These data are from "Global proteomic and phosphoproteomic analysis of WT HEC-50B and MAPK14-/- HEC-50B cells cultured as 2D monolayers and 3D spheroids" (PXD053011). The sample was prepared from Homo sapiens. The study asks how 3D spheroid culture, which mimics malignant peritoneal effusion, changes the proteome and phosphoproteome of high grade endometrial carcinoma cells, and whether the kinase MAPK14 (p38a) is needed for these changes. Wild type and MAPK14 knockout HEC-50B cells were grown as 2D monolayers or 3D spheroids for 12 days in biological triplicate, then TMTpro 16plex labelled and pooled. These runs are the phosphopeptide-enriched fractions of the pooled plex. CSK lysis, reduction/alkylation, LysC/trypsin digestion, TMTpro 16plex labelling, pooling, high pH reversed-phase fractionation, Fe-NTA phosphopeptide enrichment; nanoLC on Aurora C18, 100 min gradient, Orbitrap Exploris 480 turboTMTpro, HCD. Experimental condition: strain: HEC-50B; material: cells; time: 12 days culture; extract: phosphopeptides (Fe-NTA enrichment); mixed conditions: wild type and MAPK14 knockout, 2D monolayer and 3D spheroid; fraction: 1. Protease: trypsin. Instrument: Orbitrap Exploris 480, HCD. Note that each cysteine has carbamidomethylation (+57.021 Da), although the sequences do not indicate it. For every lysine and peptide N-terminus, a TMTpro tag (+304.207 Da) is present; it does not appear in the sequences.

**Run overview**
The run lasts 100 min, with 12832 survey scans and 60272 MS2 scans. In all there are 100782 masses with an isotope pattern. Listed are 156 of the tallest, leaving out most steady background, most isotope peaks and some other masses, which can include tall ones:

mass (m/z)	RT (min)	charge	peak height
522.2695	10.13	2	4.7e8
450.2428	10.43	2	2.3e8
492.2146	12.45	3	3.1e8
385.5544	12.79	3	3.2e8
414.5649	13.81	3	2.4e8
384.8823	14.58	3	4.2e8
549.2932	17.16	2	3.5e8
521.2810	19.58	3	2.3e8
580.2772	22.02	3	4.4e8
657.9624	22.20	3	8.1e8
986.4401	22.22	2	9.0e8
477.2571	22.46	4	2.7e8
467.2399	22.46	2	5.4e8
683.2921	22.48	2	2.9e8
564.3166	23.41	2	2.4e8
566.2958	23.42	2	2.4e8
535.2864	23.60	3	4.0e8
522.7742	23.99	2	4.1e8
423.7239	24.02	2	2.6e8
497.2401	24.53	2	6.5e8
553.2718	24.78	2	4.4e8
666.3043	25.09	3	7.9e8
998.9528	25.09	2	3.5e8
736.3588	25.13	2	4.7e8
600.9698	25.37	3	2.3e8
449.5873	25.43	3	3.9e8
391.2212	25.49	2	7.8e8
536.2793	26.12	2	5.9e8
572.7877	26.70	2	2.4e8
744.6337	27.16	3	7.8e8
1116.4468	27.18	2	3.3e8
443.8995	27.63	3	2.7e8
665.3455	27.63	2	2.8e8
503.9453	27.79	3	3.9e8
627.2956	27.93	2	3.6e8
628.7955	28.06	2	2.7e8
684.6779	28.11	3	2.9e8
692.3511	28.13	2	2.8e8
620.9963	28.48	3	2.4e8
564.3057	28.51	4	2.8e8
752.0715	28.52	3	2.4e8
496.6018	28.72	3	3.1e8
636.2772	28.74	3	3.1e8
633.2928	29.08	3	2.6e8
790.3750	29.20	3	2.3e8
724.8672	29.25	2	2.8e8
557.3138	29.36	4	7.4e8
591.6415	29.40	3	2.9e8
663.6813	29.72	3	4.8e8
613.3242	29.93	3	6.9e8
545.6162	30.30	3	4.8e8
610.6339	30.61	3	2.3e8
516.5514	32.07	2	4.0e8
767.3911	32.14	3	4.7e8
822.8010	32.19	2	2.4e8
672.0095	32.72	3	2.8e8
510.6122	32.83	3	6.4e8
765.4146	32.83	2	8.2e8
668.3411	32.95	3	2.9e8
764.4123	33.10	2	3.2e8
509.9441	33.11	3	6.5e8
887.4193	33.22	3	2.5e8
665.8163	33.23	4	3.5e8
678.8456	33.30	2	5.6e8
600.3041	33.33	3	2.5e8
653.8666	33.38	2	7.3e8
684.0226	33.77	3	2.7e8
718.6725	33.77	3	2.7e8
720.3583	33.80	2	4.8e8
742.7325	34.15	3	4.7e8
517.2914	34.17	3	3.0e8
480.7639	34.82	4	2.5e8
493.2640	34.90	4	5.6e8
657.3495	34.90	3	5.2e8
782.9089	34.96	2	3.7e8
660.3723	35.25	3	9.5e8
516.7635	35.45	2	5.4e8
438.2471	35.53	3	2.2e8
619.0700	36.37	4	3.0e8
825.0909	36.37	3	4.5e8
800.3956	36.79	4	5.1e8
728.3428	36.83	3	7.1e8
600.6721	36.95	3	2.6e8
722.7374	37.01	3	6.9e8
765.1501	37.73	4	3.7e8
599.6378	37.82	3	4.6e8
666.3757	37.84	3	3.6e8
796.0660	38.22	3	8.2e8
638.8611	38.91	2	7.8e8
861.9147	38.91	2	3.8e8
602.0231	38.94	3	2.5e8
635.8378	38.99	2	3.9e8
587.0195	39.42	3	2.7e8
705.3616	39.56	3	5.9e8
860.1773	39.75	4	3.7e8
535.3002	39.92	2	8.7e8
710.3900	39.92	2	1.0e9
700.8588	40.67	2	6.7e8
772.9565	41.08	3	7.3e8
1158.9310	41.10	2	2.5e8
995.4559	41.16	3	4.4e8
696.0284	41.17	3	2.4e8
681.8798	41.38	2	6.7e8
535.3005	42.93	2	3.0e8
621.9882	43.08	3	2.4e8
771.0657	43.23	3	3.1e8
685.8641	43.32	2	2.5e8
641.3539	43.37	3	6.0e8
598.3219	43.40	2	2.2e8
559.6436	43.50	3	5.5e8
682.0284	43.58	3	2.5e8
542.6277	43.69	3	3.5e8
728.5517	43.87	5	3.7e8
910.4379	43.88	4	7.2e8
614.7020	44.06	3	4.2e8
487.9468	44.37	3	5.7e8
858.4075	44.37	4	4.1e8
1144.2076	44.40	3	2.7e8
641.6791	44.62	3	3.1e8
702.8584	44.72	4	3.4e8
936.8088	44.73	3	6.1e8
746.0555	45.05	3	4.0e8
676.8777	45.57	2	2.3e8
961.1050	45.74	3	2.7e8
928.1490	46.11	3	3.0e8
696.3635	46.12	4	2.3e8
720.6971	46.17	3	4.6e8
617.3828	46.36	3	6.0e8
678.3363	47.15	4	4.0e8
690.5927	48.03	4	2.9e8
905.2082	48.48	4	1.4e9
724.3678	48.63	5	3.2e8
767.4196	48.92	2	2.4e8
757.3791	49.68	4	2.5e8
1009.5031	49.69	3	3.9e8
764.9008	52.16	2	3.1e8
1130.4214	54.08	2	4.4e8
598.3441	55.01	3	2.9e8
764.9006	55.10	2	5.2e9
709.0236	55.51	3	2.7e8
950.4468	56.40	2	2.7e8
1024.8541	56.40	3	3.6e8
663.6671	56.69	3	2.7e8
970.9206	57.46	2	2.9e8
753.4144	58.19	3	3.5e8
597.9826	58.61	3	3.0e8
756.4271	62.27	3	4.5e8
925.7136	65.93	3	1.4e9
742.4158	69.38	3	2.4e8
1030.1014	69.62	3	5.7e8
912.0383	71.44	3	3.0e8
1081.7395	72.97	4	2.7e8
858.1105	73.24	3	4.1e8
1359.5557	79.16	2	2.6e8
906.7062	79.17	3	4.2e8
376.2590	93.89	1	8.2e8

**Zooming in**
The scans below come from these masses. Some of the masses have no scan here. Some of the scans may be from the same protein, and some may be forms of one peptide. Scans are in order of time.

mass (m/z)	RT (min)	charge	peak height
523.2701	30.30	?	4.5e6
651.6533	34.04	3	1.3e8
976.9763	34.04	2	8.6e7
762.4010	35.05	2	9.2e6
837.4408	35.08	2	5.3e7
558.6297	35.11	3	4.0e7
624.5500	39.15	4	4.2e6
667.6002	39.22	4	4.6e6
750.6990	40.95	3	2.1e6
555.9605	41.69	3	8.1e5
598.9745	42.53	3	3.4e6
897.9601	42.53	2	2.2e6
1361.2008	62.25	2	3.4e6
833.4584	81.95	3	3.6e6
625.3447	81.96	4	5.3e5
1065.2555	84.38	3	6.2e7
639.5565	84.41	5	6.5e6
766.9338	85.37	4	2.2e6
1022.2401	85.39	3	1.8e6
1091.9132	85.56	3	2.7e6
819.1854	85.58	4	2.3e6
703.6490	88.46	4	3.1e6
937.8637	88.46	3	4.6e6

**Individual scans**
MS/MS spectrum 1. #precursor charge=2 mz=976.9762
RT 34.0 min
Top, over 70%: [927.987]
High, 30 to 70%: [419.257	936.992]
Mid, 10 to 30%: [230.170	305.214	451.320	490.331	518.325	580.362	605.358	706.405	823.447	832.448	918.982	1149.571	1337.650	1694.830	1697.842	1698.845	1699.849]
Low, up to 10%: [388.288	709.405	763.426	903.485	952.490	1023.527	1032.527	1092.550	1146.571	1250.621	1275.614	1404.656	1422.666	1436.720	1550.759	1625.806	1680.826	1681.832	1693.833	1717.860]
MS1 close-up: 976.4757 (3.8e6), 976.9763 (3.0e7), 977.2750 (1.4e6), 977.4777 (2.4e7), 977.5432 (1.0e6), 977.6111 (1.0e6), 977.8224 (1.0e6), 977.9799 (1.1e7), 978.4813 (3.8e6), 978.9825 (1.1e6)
Possible peptides:
1. NVSTGS[Phospho]AENEEK [99%]
Peak assignments: 927.987 -> precursor-98^2; 419.257 -> b1; 518.325 -> b2; 451.320 -> y1; 1337.650 -> y10-98; 605.358 -> b3; 823.447 -> y4; 832.448 -> b6-98; 580.362 -> y2; 305.214 -> intact tag; 490.331 -> a2; 1149.571 -> y8-98; 706.405 -> b4; 1023.527 -> y6; 1032.527 -> b8-98; 1250.621 -> y9-98; 1404.656 -> b11-98; 709.405 -> y3; 952.490 -> y5; 1275.614 -> b10-98; 1436.720 -> y11-98; 903.485 -> b7-98; 763.426 -> b5; 1092.550 -> y7-98; 1146.571 -> b9-98

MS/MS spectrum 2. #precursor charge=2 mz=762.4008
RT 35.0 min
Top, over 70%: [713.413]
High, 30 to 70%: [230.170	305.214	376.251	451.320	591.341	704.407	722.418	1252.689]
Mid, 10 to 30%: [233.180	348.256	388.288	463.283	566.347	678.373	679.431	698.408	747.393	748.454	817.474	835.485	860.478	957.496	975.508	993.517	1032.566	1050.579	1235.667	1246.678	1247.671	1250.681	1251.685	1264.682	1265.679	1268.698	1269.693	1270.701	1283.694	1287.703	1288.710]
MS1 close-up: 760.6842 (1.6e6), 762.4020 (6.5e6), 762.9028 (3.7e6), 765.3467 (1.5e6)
Possible peptides:
1. ASQSS[Phospho]LDK [99%]
Peak assignments: 713.413 -> precursor-98^2; 451.320 -> y1; 305.214 -> intact tag; 376.251 -> b1; 591.341 -> b3; 975.508 -> b7-98; 747.393 -> b5-98; 678.373 -> b4; 835.485 -> y5-98; 679.431 -> y3; 566.347 -> y2; 463.283 -> b2; 748.454 -> y4-98; 348.256 -> a1; 860.478 -> b6-98; 1050.579 -> y7-98

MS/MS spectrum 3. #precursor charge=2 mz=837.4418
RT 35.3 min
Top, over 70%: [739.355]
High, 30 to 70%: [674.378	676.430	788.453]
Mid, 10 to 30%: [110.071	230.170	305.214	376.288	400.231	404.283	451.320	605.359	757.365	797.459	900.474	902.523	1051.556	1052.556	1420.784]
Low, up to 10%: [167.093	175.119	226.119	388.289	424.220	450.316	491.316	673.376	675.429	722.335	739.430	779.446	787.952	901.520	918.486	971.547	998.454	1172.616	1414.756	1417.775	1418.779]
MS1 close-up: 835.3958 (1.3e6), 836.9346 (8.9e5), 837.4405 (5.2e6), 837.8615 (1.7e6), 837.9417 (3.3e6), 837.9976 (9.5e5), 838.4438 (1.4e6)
Possible peptides:
1. VSNS[Phospho]PEPQK [99%]
Peak assignments: 676.430 -> y3; 674.378 -> b4-98; 788.453 -> precursor-98^2; 451.320 -> y1; 902.523 -> y5; 404.283 -> b1; 305.214 -> intact tag; 900.474 -> b6-98; 605.359 -> b3; 376.288 -> a1; 491.316 -> b2; 971.547 -> y6-98; 1172.616 -> y8-98; 998.454 -> b6; 226.119 -> int PQ

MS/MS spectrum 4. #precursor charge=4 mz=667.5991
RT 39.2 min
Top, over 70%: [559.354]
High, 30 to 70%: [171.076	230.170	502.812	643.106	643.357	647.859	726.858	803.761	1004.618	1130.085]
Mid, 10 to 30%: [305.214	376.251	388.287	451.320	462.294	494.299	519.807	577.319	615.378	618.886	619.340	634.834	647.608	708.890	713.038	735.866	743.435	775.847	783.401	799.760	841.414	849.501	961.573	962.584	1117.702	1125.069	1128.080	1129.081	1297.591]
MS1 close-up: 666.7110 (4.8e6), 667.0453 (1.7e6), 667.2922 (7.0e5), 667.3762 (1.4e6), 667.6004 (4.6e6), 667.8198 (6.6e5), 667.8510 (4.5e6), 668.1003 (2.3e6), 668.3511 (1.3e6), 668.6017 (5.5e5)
Possible peptides:
1. AKDDDDS[Phospho]DIPTAQRK [99%]
Peak assignments: 559.354 -> y7^2; 643.357 -> precursor-98^4+i; 643.106 -> precursor-98^4; 726.858 -> b8-98^2; 502.812 -> y6^2; 1004.618 -> y6; 305.214 -> intact tag; 451.320 -> y1; 462.294 -> b3^2; 634.834 -> b6^2; 519.807 -> b4^2; 577.319 -> b5^2; 376.251 -> b1; 708.890 -> y10-98^2; 775.847 -> b8^2; 494.299 -> y6-17^2; 1117.702 -> y7; 783.401 -> b9-98^2

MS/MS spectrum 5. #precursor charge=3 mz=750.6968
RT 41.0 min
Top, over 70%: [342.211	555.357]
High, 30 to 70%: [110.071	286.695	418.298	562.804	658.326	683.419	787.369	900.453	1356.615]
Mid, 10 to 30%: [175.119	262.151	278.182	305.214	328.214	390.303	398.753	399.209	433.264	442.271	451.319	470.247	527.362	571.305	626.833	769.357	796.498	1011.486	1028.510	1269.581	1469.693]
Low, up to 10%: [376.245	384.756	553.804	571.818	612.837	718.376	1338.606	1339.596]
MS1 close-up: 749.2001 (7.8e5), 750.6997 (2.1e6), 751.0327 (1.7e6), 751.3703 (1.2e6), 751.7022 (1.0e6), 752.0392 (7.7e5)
Possible peptides:
1. LHQLSGS[Phospho]DQLESTAHSR [90%]
2. LHQLS[Phospho]GSDQLESTAHSR [10%]
The peaks do not settle the modification site.
Peak assignments under the best match: 555.357 -> b2; 342.211 -> b3^2; 787.369 -> y7; 418.298 -> b1; 658.326 -> y6; 110.071 -> H immonium; 1356.615 -> y13-98; 900.453 -> y8; 683.419 -> b3; 562.804 -> b8-98^2; 527.362 -> a2; 626.833 -> b9-98^2; 398.753 -> b4^2; 1028.510 -> y9; 278.182 -> b2^2; 1011.486 -> y9-17; 1269.581 -> y12-98; 305.214 -> intact tag; 175.119 -> y1; 442.271 -> b5^2; 796.498 -> b4; 1469.693 -> y14-98; 470.247 -> y4; 390.303 -> a1; 262.151 -> y2; 399.209 -> y3; 769.357 -> y7-18; 433.264 -> b5-18^2

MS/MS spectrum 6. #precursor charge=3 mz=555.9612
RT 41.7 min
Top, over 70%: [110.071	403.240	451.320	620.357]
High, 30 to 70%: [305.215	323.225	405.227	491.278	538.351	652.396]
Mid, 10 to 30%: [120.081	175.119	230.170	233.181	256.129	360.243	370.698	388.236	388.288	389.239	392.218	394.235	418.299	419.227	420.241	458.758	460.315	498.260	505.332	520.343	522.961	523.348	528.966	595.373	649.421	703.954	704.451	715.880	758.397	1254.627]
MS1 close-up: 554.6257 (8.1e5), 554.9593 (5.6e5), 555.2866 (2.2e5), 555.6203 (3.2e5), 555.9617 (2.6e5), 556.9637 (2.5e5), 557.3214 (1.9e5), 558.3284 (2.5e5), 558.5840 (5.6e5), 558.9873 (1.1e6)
Possible peptides:
1. LSDVS[Phospho]QGGSK [99%]
Peak assignments: 451.320 -> y1; 620.357 -> b3; 538.351 -> y2; 652.396 -> y4; 305.215 -> intact tag; 595.373 -> y3; 418.299 -> b1; 505.332 -> b2; 520.343 -> y2-18

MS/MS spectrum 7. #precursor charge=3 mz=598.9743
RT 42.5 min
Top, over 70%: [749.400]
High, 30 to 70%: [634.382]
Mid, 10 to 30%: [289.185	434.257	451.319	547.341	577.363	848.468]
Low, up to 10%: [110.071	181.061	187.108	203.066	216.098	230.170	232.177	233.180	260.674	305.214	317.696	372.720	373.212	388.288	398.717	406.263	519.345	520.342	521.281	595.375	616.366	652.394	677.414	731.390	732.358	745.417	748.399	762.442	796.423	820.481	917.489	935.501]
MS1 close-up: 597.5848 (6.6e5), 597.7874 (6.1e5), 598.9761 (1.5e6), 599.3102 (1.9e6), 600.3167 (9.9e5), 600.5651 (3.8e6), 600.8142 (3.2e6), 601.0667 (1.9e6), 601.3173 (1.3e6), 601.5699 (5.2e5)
Compared with scan 6, the neutral mass is about 129.04 Da heavier. Shared peaks include scan 6's y1. Shifted by that mass: scan 6's b1 to 547.341 (b2 here), b3 to 749.400 (b4 here).
Possible peptides:
1. ELSDVSQGGS[Phospho]K [99%]
Peak assignments: 749.400 -> b4; 434.257 -> b1; 577.363 -> y3-98; 289.185 -> y3-98^2; 848.468 -> b5; 451.319 -> y1; 547.341 -> b2; 520.342 -> y2-98; 305.214 -> intact tag; 260.674 -> y2-98^2; 917.489 -> b6-18; 616.366 -> b3-18; 216.098 -> int SQ; 935.501 -> b6; 732.358 -> y4; 317.696 -> y4-98^2; 731.390 -> b4-18; 187.108 -> int VS; 762.442 -> y5-98; 203.066 -> int SD; 519.345 -> a2; 406.263 -> a1

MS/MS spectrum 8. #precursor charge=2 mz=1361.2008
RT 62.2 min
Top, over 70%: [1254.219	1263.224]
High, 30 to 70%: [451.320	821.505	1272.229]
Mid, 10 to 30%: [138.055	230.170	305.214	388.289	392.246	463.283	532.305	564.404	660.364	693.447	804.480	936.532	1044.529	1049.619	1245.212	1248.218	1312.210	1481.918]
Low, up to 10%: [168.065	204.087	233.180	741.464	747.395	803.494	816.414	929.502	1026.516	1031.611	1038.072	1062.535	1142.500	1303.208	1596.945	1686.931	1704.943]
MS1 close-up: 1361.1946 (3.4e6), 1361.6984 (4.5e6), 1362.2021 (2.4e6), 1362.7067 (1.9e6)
Possible peptides:
1. SAS[Phospho]QSS[Phospho]LDKLDQELK [75%]
2. SASQS[Phospho]S[Phospho]LDKLDQELK [20%]
The peaks do not settle the modification site.
Peak assignments under the best match: 451.320 -> y1; 821.505 -> y4; 564.404 -> y2; 532.305 -> b3-98; 305.214 -> intact tag; 660.364 -> b4-98; 392.246 -> b1; 936.532 -> y5; 1481.918 -> y7; 1312.210 -> precursor-98^2; 463.283 -> b2; 804.480 -> y4-17; 1049.619 -> y6; 693.447 -> y3; 741.464 -> y7^2; 1142.500 -> b8-98; 747.395 -> b5-98; 803.494 -> y4-18; 1596.945 -> y8; 1031.611 -> y6-18

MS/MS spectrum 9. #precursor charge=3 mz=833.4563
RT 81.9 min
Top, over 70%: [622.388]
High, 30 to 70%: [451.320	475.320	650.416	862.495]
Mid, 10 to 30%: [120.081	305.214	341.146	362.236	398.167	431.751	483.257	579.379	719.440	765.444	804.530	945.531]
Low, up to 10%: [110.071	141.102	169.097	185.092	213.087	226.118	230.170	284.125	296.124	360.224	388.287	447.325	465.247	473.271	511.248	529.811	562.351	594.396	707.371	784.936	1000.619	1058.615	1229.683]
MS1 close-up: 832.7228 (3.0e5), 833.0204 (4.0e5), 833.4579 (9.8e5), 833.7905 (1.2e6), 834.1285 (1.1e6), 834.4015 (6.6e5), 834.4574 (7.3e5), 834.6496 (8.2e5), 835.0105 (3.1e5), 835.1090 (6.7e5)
Possible peptides:
1. GIFPLPAGDGLLT[Phospho]PDAQK [99%]
Peak assignments: 622.388 -> b3; 451.320 -> y1; 862.495 -> y5; 475.320 -> b2; 650.416 -> y3; 579.379 -> y2; 431.751 -> y5^2; 398.167 -> int PAGDG; 945.531 -> y6-98; 341.146 -> int PAGD; 765.444 -> y4; 120.081 -> F immonium; 362.236 -> b1; 305.214 -> intact tag; 719.440 -> b4; 447.325 -> a2; 562.351 -> y2-17; 213.087 -> int PD; 1058.615 -> y7-98; 473.271 -> y6-98^2; 529.811 -> y7-98^2; 169.097 -> int PA; 594.396 -> a3; 1229.683 -> b10; 226.118 -> int PAG; 1000.619 -> b7; 284.125 -> int PDA; 185.092 -> int PD-28; 141.102 -> int PA-28; 511.248 -> int PAGDGL; 784.936 -> y13-98^2

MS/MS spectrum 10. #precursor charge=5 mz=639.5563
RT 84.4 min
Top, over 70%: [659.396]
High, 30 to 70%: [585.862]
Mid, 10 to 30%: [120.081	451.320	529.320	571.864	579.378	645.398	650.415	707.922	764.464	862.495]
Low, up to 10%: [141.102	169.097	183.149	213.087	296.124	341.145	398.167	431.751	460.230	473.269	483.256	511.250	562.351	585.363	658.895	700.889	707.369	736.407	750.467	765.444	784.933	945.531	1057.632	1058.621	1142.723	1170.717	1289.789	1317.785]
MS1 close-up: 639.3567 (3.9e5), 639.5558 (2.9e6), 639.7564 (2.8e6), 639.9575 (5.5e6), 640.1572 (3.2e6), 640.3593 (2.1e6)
Relative to scan 9, this peptide measures about 695.40 Da heavier. Recurring here: scan 9's y1, y2, y3, y4, y5 and y5^2. Shifted by that mass: scan 9's b1 to 1057.632 (b7 here), b2 to 1170.717 (b8 here), b3 to 1317.785 (b9 here).
Possible peptides:
1. ERPISLGIFPLPAGDGLLT[Phospho]PDAQK [99%]
Peak assignments: 659.396 -> b9^2; 585.862 -> b8^2; 120.081 -> F immonium; 451.320 -> y1; 764.464 -> b11^2; 529.320 -> b7^2; 707.922 -> b10^2; 862.495 -> y5; 650.415 -> y3; 579.378 -> y2; 784.933 -> y13-98^2; 1170.717 -> b8; 1317.785 -> b9; 341.145 -> int PAGD; 431.751 -> y5^2; 1057.632 -> b7; 765.444 -> y4; 562.351 -> y2-17; 213.087 -> int PD; 511.250 -> int PAGDGL; 1058.621 -> y7-98; 945.531 -> y6-98; 1142.723 -> a8; 141.102 -> int PA-28; 398.167 -> int PAGDG; 169.097 -> int PA; 1289.789 -> a9; 700.889 -> y11-98^2; 473.269 -> y6-98^2; 736.407 -> y12-98^2

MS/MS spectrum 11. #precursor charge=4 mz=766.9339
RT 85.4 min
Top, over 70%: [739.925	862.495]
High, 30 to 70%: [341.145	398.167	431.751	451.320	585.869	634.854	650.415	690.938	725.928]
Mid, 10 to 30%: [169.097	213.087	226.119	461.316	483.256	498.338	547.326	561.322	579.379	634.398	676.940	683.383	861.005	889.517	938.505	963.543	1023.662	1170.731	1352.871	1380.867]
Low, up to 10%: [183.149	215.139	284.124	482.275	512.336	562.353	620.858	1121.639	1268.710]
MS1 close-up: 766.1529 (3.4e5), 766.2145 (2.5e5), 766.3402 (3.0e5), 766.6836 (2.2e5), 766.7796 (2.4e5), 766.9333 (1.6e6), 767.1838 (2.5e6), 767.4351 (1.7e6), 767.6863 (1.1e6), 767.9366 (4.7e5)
Against scan 10, this peptide measures about 129.04 Da lighter. The peaks in common include scan 10's y1, y2, y3, y5 and y5^2.
Possible peptides:
1. RPIS[Phospho]LGIFPLPAGDGLLTPDAQK [99%]
Peak assignments: 862.495 -> y5; 739.925 -> b10^2; 634.854 -> b8^2; 451.320 -> y1; 690.938 -> b10-98^2; 650.415 -> y3; 341.145 -> int PAGD; 431.751 -> y5^2; 585.869 -> b8-98^2; 398.167 -> int PAGDG; 889.517 -> b15-98^2; 561.322 -> b7^2; 579.379 -> y2; 634.398 -> b9-98^2; 1170.731 -> b8-98; 963.543 -> y6; 213.087 -> int PD; 938.505 -> b15^2; 1380.867 -> b10-98; 861.005 -> b14-98^2; 461.316 -> b1; 1023.662 -> b7-98; 169.097 -> int PA; 683.383 -> b9^2; 226.119 -> int PAG; 512.336 -> b7-98^2; 562.353 -> y2-17; 284.124 -> int PDA; 482.275 -> y6^2; 1268.710 -> b8; 215.139 -> int LT; 1121.639 -> b7

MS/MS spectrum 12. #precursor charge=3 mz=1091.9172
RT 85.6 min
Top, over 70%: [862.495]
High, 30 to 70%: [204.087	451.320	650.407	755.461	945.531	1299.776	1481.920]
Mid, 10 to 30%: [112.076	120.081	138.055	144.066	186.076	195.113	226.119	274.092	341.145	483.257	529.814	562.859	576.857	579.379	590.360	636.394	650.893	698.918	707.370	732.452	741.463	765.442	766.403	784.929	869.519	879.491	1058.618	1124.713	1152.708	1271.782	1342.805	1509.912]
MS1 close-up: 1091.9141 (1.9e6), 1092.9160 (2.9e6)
Compared with scan 10, this peptide measures about 79.98 Da heavier. Recurring here: scan 10's y1, y2, y4 and y5.
Possible peptides:
1. ERPIS[Phospho]LGIFPLPAGDGLLT[Phospho]PDAQK [90%]
Peak assignments: 862.495 -> y5; 451.320 -> y1; 1299.776 -> b9-98; 755.461 -> b11-98^2; 945.531 -> y6-98; 120.081 -> F immonium; 879.491 -> b13-18^2; 341.145 -> int PAGD; 579.379 -> y2; 1509.912 -> b11-98; 226.119 -> int PAG; 1058.618 -> y7-98; 1152.708 -> b8-98; 590.360 -> b2; 698.918 -> b10-98^2; 576.857 -> b8-98^2; 765.442 -> y4; 869.519 -> b5-98; 784.929 -> y13-98^2; 529.814 -> y7-98^2

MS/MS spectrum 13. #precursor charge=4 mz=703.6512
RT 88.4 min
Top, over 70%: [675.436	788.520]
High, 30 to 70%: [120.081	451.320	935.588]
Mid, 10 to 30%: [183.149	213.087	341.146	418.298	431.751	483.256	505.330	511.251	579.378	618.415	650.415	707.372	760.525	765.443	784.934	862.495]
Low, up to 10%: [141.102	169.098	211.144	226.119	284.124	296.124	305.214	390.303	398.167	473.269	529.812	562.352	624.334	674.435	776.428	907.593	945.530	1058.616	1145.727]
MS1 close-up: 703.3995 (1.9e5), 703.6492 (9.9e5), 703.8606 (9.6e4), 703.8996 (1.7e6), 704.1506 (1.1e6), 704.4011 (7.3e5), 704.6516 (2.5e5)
Relative to scan 11, the neutral mass is about 253.13 Da lighter. Shared peaks include scan 11's y1, y2, y3, y5 and y5^2.
Possible peptides:
1. ISLGIFPLPAGDGLLT[Phospho]PDAQK [90%]
Peak assignments: 675.436 -> b4; 788.520 -> b5; 120.081 -> F immonium; 935.588 -> b6; 451.320 -> y1; 862.495 -> y5; 650.415 -> y3; 784.934 -> y13-98^2; 579.378 -> y2; 183.149 -> int PL-28; 341.146 -> int PAGD; 760.525 -> a5; 418.298 -> b1; 505.330 -> b2; 431.751 -> y5^2; 765.443 -> y4; 618.415 -> b3; 511.251 -> int PAGDGL; 213.087 -> int PD; 1058.616 -> y7-98; 945.530 -> y6-98; 562.352 -> y2-17; 529.812 -> y7-98^2; 1145.727 -> b8; 211.144 -> int PL; 473.269 -> y6-98^2; 398.167 -> int PAGDG; 907.593 -> a6; 305.214 -> intact tag; 169.098 -> int PA; 141.102 -> int PA-28; 284.124 -> int PDA; 226.119 -> int PAG; 390.303 -> a1

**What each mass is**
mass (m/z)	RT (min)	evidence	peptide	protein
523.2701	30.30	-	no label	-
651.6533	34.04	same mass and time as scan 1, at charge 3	NVSTGS[Phospho]AENEEK	SPAG9
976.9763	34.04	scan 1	NVSTGS[Phospho]AENEEK	SPAG9
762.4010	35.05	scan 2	ASQSS[Phospho]LDK	SPAG9
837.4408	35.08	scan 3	VSNS[Phospho]PEPQK	SPAG9
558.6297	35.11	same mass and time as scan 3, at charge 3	VSNS[Phospho]PEPQK	SPAG9
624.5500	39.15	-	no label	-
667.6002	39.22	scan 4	AKDDDDS[Phospho]DIPTAQRK	SPAG9
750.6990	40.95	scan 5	LHQLSGS[Phospho]DQLESTAHSR (site uncertain)	SPAG9
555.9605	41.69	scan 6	LSDVS[Phospho]QGGSK	SPAG9
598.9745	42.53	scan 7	ELSDVSQGGS[Phospho]K	SPAG9
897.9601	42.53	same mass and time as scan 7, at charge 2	ELSDVSQGGS[Phospho]K	SPAG9
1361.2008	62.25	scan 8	SAS[Phospho]QSS[Phospho]LDKLDQELK (site uncertain)	SPAG9
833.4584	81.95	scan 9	GIFPLPAGDGLLT[Phospho]PDAQK	SPAG9
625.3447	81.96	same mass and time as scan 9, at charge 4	GIFPLPAGDGLLT[Phospho]PDAQK	SPAG9
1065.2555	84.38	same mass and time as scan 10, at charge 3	ERPISLGIFPLPAGDGLLT[Phospho]PDAQK	SPAG9
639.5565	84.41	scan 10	ERPISLGIFPLPAGDGLLT[Phospho]PDAQK	SPAG9
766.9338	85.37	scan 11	RPIS[Phospho]LGIFPLPAGDGLLTPDAQK	SPAG9
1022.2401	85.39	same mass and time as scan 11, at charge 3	RPIS[Phospho]LGIFPLPAGDGLLTPDAQK	SPAG9
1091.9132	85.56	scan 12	ERPIS[Phospho]LGIFPLPAGDGLLT[Phospho]PDAQK	SPAG9
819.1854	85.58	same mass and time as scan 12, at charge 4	ERPIS[Phospho]LGIFPLPAGDGLLT[Phospho]PDAQK	SPAG9
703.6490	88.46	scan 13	ISLGIFPLPAGDGLLT[Phospho]PDAQK	SPAG9
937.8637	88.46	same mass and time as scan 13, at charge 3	ISLGIFPLPAGDGLLT[Phospho]PDAQK	SPAG9

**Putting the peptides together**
- Scans 1, 2, 3, 4, 5, 6, 7, 8, 9, 10, 11, 12 and 13: 12 peptides of C-Jun-amino-terminal kinase-interacting protein 4 (SPAG9, O60271). These scans cover residues 179-195, 199-222, 248-256, 263-273, 327-338, 487-501 and 728-742 of its 1321 residues.